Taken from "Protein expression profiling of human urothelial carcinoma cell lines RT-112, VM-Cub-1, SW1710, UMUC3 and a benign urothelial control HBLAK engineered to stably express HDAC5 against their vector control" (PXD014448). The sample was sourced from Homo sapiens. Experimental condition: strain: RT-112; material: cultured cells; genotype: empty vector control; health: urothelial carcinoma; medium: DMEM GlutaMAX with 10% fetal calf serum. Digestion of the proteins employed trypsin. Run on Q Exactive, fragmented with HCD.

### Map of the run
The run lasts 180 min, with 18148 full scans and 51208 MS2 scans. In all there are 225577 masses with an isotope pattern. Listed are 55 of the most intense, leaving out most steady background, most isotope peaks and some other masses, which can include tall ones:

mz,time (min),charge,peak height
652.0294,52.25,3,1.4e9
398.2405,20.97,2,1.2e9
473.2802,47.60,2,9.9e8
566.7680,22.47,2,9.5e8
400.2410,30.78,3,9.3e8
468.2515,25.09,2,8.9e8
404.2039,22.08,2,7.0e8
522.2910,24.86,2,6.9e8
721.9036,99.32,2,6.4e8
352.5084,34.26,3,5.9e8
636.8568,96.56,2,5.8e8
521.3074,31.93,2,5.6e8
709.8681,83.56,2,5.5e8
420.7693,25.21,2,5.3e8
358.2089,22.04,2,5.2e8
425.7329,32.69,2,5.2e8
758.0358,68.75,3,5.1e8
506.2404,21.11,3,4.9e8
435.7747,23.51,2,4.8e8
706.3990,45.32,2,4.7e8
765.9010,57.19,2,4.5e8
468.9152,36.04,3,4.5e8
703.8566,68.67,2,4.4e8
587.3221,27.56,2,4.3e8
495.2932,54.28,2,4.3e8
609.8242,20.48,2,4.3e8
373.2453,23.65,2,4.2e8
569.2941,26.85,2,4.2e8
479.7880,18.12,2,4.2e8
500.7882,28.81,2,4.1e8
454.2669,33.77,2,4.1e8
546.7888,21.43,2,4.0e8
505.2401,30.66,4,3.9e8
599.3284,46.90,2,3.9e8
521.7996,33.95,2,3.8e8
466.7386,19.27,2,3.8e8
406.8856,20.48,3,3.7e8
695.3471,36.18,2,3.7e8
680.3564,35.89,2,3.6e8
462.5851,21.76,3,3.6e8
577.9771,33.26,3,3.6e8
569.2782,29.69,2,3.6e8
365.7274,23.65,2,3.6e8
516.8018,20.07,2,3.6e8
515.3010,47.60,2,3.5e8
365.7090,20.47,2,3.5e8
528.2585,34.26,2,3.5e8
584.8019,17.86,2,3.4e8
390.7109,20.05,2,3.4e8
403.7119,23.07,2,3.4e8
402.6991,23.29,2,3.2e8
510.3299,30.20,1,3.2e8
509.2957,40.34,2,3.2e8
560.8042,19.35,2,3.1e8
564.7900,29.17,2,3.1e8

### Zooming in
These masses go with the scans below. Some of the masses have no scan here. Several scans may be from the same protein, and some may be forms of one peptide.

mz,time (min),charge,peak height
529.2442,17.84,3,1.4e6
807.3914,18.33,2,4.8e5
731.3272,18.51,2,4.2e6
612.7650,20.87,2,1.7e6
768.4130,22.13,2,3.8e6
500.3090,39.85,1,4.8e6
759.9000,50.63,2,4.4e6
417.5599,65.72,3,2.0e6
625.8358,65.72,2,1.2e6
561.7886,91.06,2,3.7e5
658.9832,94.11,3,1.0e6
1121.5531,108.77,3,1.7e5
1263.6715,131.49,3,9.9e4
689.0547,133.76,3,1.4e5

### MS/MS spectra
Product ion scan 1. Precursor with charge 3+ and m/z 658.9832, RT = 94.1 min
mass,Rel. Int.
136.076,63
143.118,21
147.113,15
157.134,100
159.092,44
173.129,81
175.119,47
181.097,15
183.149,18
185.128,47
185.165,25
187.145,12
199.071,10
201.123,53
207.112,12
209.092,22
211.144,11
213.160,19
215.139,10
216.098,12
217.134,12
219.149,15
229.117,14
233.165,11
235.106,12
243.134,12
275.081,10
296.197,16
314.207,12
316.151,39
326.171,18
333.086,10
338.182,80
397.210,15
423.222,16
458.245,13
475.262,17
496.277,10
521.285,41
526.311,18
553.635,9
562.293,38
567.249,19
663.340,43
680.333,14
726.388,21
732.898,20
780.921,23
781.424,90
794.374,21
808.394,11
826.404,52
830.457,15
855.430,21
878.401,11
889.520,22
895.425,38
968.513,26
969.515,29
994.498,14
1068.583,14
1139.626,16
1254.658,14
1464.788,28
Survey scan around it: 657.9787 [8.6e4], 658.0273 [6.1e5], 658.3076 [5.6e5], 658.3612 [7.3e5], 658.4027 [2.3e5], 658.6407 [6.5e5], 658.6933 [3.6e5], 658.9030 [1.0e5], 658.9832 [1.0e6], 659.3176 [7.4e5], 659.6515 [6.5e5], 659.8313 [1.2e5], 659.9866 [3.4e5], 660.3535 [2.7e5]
Labelled peaks: {"136.076": "imm(Y)", "826.404": "y7", "175.119": "y1", "159.092": "imm(W)", "663.340": "y6", "562.293": "y5", "475.262": "y4", "808.394": "y7-H2O"}
Plausible peptides:
  TGLWVGDC[Carbamidomethyl]FIYTSSVNR (90%)

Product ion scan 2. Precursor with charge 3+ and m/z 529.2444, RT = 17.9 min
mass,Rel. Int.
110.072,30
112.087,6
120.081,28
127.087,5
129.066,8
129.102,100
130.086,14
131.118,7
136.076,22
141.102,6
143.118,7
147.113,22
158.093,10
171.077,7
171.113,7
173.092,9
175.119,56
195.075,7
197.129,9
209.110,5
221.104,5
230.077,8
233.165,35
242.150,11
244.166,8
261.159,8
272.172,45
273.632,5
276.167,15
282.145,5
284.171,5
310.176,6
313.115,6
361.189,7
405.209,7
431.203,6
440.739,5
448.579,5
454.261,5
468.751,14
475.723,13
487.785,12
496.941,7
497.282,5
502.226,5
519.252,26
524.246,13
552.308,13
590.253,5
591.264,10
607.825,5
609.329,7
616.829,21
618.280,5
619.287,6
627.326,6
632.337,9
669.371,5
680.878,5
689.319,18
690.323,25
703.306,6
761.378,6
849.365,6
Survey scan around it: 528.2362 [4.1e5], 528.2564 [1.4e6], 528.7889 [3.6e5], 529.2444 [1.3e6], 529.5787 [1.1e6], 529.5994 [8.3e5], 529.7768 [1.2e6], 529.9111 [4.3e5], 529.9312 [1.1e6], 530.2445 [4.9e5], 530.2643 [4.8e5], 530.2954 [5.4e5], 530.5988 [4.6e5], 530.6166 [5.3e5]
Labelled peaks: {"175.119": "y1", "519.252": "y4", "136.076": "imm(Y)", "276.167": "y2", "591.264": "b9++", "158.093": "y1-NH3", "632.337": "y5", "405.209": "y3", "112.087": "imm(R-NH3)", "761.378": "y6", "502.226": "y4-NH3"}
Plausible peptides:
  KSM[Carbamidomethyl]YEEEINETR (25%)
  [Carbamidomethyl]-KSMYEEEINETR (10%)
  KSMYEE[Carbamidomethyl]EINETR (10%)
  KSMYE[Carbamidomethyl]EEINETR (5%)

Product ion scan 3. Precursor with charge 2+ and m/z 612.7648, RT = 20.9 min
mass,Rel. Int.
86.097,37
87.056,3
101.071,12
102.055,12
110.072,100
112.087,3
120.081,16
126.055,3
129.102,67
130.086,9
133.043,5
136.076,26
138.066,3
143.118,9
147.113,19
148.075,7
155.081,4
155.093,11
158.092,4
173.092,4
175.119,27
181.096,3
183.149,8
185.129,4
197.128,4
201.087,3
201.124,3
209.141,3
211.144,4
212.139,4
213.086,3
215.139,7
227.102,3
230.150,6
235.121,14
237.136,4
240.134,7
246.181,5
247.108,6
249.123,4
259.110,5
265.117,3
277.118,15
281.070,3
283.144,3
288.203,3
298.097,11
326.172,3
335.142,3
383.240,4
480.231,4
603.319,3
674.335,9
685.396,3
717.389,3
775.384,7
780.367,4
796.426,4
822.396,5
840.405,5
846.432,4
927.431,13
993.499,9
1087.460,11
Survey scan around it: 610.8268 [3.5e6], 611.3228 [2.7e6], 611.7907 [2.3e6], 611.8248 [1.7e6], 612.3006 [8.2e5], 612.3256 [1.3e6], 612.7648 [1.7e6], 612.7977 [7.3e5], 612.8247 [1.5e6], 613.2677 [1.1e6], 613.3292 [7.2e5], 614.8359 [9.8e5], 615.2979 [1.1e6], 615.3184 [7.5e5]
Labelled peaks: {"110.072": "imm(H)", "175.119": "y1", "120.081": "imm(F)", "927.431": "y8", "298.097": "b2", "1087.460": "y9", "133.043": "imm(C(cam))", "780.367": "y7", "158.092": "y1-NH3", "87.056": "imm(N)", "112.087": "imm(R-NH3)"}
Plausible peptides:
  HC[Carbamidomethyl]FNAFASDR (90%)

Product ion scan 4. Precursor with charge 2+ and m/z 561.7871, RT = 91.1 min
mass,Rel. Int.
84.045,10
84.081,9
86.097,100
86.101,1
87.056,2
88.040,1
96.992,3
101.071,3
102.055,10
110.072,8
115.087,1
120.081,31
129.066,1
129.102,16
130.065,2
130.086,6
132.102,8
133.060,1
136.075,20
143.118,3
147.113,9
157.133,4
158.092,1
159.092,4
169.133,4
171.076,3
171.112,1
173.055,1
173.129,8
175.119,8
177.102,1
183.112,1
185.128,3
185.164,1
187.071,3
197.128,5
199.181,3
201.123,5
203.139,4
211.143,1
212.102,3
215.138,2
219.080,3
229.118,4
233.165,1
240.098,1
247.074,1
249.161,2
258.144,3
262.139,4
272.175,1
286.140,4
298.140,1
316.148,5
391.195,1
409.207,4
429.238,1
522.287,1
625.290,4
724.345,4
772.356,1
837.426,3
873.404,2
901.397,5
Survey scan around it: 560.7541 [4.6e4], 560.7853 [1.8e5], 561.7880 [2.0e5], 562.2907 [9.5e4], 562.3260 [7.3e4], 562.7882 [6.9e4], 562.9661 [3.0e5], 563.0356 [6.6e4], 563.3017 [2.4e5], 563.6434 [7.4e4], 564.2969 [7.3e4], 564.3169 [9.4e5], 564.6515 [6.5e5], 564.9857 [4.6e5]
Labelled peaks: {"86.097": "imm(L/I)", "120.081": "imm(F)", "129.102": "y1-H2O", "84.081": "imm(K-NH3)", "147.113": "y1", "173.129": "int. IS-CO", "130.086": "y1-NH3", "201.123": "int. IS", "316.148": "int. ISD", "229.118": "int. DI", "724.345": "y6", "409.207": "y3", "286.140": "b3", "262.139": "y2", "258.144": "a3", "837.426": "y7", "143.118": "int. GI-CO", "88.040": "a1", "183.112": "int. IS-H2O", "298.140": "int. ISD-H2O", "522.287": "y4", "173.055": "b2", "391.195": "y3-H2O", "171.112": "int. GI"}
Plausible peptides:
  DGIISDIFDK (99%)

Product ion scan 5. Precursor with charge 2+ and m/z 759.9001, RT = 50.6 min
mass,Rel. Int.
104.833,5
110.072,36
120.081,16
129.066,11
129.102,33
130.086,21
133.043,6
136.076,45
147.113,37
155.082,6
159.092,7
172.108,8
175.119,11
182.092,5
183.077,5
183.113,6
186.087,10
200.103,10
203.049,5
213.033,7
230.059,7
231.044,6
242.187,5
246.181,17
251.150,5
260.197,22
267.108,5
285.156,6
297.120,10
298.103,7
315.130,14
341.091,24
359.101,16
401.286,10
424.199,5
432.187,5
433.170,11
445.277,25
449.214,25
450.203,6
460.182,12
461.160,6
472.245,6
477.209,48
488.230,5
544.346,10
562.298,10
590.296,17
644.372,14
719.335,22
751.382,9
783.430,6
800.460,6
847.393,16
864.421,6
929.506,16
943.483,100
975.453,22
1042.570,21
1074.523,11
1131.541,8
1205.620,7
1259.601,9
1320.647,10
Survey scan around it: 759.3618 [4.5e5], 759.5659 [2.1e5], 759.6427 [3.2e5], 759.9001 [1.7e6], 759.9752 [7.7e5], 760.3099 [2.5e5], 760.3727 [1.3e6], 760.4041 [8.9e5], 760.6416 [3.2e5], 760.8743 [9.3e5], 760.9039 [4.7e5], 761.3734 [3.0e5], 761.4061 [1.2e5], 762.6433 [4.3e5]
Labelled peaks: {"477.209": "b4", "147.113": "y1", "110.072": "imm(H)", "129.102": "y1-H2O", "449.214": "a4", "445.277": "y4", "719.335": "b6", "260.197": "y2", "975.453": "b8", "130.086": "y1-NH3", "590.296": "b5", "847.393": "b7", "929.506": "y8", "460.182": "b4-NH3", "1074.523": "b9", "562.298": "a5", "186.087": "int. GQ", "544.346": "y5", "751.382": "parent-NH3++", "1259.601": "b11", "1131.541": "b10", "285.156": "int. QVG", "800.460": "y7", "783.430": "y7-NH3", "183.113": "a2", "267.108": "int. EH", "424.199": "b7++", "488.230": "b8++", "251.150": "int. HL", "242.187": "y2-H2O"}
Plausible peptides:
  [Gln->pyro-Glu]-QVEHLEQQVGQLK (99%)

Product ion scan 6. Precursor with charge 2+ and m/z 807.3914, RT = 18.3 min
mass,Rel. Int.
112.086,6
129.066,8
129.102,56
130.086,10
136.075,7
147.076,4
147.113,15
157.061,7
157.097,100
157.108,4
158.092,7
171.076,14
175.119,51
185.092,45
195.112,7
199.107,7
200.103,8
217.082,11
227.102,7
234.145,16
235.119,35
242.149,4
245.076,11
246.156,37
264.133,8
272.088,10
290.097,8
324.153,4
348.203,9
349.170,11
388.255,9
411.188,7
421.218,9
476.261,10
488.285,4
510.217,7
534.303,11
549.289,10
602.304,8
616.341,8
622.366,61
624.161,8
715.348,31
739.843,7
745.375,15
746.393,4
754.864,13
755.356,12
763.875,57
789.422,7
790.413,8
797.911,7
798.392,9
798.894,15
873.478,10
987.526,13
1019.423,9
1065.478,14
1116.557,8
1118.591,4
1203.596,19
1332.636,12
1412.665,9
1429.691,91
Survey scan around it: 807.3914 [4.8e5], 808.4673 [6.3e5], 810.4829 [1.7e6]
Labelled peaks: {"157.097": "a2", "1429.691": "y12", "763.875": "y13++", "175.119": "y1", "185.092": "b2", "246.156": "y2", "715.348": "y12++", "1203.596": "y10", "798.894": "parent-H2O++ 13C", "754.864": "y13-H2O++", "987.526": "y8", "755.356": "y13-NH3++", "1332.636": "y11", "217.082": "int. ES", "873.478": "y7", "1412.665": "y12-NH3", "798.392": "parent-H2O++", "1116.557": "y9", "264.133": "b3-H2O", "616.341": "y5", "602.304": "y10++", "411.188": "b4", "227.102": "int. PE", "158.092": "y1-NH3", "195.112": "int. PP", "199.107": "int. PE-CO", "112.086": "imm(R-NH3)", "242.149": "int. QL", "488.285": "y4", "157.108": "y1-H2O", "324.153": "int. PPE"}
Plausible peptides:
  SPPESENKEQLEAR (99%)

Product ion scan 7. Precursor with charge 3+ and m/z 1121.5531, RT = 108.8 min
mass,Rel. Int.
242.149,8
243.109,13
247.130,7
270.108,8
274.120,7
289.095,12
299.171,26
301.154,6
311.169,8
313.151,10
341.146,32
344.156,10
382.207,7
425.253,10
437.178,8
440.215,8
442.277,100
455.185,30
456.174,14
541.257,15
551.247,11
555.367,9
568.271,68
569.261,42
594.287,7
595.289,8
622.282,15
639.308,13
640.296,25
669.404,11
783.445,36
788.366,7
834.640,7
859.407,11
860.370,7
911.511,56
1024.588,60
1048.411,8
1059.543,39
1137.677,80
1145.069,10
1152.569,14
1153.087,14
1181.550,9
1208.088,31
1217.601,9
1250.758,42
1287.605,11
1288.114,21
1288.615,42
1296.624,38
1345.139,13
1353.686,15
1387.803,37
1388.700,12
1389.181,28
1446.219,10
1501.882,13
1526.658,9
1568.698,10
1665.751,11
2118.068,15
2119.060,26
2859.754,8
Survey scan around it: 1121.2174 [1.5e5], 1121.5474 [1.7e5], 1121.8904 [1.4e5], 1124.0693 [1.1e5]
Labelled peaks: nothing assigned
Plausible peptides: unknown

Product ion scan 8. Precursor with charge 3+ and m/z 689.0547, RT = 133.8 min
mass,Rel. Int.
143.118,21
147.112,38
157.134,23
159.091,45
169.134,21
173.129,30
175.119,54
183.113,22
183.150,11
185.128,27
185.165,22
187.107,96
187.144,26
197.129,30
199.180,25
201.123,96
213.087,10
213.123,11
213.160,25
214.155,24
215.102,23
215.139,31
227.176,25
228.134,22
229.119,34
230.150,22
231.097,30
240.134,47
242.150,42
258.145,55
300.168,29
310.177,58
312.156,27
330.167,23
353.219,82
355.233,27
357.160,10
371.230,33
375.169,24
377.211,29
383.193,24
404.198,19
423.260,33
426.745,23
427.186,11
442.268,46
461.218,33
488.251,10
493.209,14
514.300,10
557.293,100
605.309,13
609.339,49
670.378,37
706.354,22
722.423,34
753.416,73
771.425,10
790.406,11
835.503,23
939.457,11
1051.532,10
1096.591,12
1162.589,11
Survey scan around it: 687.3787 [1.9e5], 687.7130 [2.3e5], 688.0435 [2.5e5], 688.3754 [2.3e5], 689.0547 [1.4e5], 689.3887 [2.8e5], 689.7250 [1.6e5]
Labelled peaks: {"557.293": "b5", "201.123": "int. TV", "353.219": "b3-H2O", "753.416": "b7-H2O", "310.177": "y2", "258.145": "b2", "609.339": "y4", "240.134": "b2-H2O", "442.268": "b4", "159.091": "imm(W)", "147.112": "y1", "670.378": "b6", "229.119": "int. DI", "722.423": "y5", "371.230": "b3", "423.260": "y3", "215.139": "int. TL", "197.129": "int. TL-H2O", "173.129": "int. TV-CO", "300.168": "int. LW", "185.128": "int. LA", "312.156": "int. DIT-H2O", "187.144": "int. TL-CO", "227.176": "int. LL", "199.180": "int. LL-CO", "375.169": "int. C[Carbamidomethyl]TL", "835.503": "y6", "330.167": "int. DIT", "157.134": "int. LA-CO", "230.150": "a2", "183.113": "int. TV-H2O", "1096.591": "y8", "771.425": "b7", "488.251": "int. C[Carbamidomethyl]TLL", "357.160": "int. C[Carbamidomethyl]TL-H2O", "514.300": "int. TLLW"}
Plausible peptides:
  [Carbamidomethyl]-VTLADITVVC[Carbamidomethyl]TLLWLYK (75%)

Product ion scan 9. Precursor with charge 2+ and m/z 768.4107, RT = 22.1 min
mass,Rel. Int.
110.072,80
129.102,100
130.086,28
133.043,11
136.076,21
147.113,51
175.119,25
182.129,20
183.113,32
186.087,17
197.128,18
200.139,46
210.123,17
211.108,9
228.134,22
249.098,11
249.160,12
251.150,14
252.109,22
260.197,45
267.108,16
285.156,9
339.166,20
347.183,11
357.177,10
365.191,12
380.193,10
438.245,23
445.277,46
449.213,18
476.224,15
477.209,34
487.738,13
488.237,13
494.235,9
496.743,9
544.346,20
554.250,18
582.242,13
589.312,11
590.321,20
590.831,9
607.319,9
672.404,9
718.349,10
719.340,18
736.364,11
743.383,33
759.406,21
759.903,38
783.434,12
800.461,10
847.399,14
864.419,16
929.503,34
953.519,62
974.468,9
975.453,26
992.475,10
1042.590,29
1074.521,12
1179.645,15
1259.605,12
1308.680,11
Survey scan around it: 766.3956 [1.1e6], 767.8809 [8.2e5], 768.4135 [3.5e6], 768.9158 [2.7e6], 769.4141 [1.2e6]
Against scan 5, this peptide measures about 17.02 Da heavier. Shared peaks include that scan's y1, y2, y4, y5, y7 and y8. Shifted by that mass: that scan's b4 to 494.235, b5 to 607.319, b6 to 736.364, b7 to 864.419, b8 to 992.475.
Labelled peaks: {"129.102": "y1-H2O", "110.072": "imm(H)", "147.113": "y1", "200.139": "a2", "445.277": "y4", "260.197": "y2", "759.903": "parent-NH3++", "477.209": "b4-NH3", "929.503": "y8", "1042.590": "y9", "130.086": "y1-NH3", "975.453": "b8-NH3", "228.134": "b2", "759.406": "parent-H2O++", "544.346": "y5", "590.321": "y10++", "339.166": "b3-H2O", "719.340": "b6-NH3", "186.087": "int. GQ", "210.123": "b2-H2O", "864.419": "b7", "267.108": "int. EH", "476.224": "b4-H2O", "1179.645": "y10", "251.150": "int. HL", "847.399": "b7-NH3", "488.237": "b8-H2O++ 13C", "487.738": "b8-H2O++", "1074.521": "b9-NH3", "1259.605": "b11-NH3", "783.434": "y7-NH3", "1308.680": "y11", "589.312": "b5-H2O", "736.364": "b6", "249.098": "int. EH-H2O", "380.193": "int. EHL", "992.475": "b8", "800.461": "y7", "718.349": "b6-H2O", "357.177": "b3", "496.743": "b8++", "285.156": "int. QVG", "974.468": "b8-H2O", "672.404": "y6", "211.108": "b2-NH3", "607.319": "b5", "494.235": "b4"}
Plausible peptides:
  QVEHLEQQVGQLK (99%)

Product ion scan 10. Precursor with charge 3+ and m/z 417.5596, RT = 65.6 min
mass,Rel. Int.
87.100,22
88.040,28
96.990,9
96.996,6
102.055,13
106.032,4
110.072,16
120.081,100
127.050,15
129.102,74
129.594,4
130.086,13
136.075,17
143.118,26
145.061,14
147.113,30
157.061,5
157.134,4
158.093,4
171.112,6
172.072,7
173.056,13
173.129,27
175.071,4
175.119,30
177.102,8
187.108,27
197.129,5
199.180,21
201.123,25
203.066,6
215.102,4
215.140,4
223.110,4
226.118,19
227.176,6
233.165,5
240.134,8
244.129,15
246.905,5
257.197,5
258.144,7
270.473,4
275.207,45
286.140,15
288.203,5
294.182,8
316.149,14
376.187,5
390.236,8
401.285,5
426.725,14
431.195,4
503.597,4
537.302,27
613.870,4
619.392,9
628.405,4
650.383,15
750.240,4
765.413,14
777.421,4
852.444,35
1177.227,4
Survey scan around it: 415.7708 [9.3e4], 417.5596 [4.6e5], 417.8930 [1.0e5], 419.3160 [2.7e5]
Compared with scan 4, the neutral mass is about 128.10 Da heavier. Recurring here: that scan's b2, b3 and y1. Shifted by that mass: that scan's y2 to 390.236 (y3 here), y3 to 537.302 (y4 here), y4 to 650.383 (y5 here), y6 to 852.444 (y7 here).
Labelled peaks: {"120.081": "imm(F)", "129.102": "y1-H2O", "275.207": "y2", "852.444": "y7", "147.113": "y1", "88.040": "a1", "537.302": "y4", "173.129": "int. IS-CO", "187.108": "y3-NH3++", "143.118": "int. GI-CO", "201.123": "int. IS", "199.180": "int. II-CO", "286.140": "b3", "650.383": "y5", "244.129": "int. DK", "765.413": "y6", "145.061": "a2", "426.725": "y7++", "316.149": "int. ISD", "173.056": "b2", "130.086": "y1-NH3", "390.236": "y3", "258.144": "a3", "203.066": "int. SD", "171.112": "int. GI", "227.176": "int. II", "257.197": "y2-H2O", "376.187": "int. DIF", "175.071": "int. SD-CO", "129.594": "y2-NH3++"}
Plausible peptides:
  DGIISDIFDKK (99%)

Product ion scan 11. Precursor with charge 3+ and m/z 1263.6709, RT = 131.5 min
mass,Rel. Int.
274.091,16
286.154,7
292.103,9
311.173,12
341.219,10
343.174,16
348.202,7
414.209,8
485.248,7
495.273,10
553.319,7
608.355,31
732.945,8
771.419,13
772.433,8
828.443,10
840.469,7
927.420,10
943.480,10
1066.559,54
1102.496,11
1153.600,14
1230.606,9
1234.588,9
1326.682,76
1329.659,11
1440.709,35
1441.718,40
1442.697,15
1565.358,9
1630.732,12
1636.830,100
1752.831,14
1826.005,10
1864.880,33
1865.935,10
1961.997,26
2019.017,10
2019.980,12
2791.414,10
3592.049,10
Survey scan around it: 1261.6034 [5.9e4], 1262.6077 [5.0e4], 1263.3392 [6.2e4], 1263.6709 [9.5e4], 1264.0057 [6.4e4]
Labelled peaks: {"1636.830": "y13", "1326.682": "y10", "1066.559": "y8", "1441.718": "y11 13C", "1440.709": "y11", "608.355": "int. PIHFI", "1961.997": "y16", "343.174": "b3", "771.419": "int. PIHFIY", "311.173": "int. PVN", "341.219": "int. VGAL", "1826.005": "b17", "2019.017": "y17", "495.273": "int. PIHF", "414.209": "b4", "840.469": "y6", "286.154": "b2", "348.202": "int. PIH", "485.248": "y7++"}
Plausible peptides:
  WVGALASVTIPIHFIYGPLDPVNPYPEFLELYR as its M+2 isotope (90%)

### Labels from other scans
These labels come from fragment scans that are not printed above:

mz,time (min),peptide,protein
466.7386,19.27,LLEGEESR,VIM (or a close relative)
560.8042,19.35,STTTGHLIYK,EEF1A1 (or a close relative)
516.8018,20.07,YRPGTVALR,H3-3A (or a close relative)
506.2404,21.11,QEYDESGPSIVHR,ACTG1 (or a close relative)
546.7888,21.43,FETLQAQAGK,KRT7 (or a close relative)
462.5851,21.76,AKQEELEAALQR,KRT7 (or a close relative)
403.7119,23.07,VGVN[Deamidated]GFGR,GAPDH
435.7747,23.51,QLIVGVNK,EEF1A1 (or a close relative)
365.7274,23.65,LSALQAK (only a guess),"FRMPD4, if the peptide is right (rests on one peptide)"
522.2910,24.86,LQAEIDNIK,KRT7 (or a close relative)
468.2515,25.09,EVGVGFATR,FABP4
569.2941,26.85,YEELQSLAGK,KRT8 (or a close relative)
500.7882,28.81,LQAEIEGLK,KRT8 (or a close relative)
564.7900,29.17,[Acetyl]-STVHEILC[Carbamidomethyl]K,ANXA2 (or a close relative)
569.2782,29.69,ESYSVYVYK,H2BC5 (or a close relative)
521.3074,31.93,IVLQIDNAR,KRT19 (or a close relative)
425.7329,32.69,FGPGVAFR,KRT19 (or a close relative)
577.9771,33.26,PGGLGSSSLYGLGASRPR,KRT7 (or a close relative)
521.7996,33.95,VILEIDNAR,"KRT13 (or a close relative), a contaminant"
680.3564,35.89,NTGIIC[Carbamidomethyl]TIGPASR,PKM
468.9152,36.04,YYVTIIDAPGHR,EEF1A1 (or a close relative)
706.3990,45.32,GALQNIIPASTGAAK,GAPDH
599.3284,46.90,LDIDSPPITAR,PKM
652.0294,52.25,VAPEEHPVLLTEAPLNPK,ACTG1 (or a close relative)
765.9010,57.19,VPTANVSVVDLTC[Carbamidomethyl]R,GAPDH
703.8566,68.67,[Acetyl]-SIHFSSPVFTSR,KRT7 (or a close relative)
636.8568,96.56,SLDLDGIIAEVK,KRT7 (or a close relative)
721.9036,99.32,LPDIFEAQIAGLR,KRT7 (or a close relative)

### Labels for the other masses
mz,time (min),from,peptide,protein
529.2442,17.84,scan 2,KSM[Carbamidomethyl]YEEEINETR (only a guess),"LMNB1, if the peptide is right"
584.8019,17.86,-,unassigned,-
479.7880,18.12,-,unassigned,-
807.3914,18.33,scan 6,SPPESENKEQLEAR,SQLE
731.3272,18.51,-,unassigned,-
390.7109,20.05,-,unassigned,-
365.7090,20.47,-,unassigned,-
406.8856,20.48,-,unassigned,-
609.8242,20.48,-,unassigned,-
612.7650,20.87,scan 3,HC[Carbamidomethyl]FNAFASDR,GALNT3 (or a close relative)
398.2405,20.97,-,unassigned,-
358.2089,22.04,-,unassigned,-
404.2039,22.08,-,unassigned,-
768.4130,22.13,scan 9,QVEHLEQQVGQLK,IVL
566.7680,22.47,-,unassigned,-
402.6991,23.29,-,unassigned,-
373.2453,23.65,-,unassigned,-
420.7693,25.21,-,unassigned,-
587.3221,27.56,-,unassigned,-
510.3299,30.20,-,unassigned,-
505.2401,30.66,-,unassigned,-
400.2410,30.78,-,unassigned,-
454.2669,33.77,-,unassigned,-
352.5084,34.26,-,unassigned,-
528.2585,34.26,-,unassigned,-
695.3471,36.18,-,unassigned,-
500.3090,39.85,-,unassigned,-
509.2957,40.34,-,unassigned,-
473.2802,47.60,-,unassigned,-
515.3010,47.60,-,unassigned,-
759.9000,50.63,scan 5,[Gln->pyro-Glu]-QVEHLEQQVGQLK,IVL
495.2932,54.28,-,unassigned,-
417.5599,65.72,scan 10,DGIISDIFDKK,EIF2AK2
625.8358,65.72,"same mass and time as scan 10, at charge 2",DGIISDIFDKK,EIF2AK2
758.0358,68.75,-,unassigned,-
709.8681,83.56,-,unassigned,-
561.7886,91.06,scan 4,DGIISDIFDK,EIF2AK2
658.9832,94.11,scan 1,TGLWVGDC[Carbamidomethyl]FIYTSSVNR,COPB2
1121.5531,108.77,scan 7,unassigned,-
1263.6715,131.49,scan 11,WVGALASVTIPIHFIYGPLDPVNPYPEFLELYR as its M+2 isotope,MEST
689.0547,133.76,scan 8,[Carbamidomethyl]-VTLADITVVC[Carbamidomethyl]TLLWLYK (uncertain),"EEF1G, if the peptide is right"

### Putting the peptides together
- Scans 4 and 10: 2 peptides of Interferon-induced, double-stranded RNA-activated protein kinase (EIF2AK2, P19525). These scans cover residues 500-510 of its 551 residues.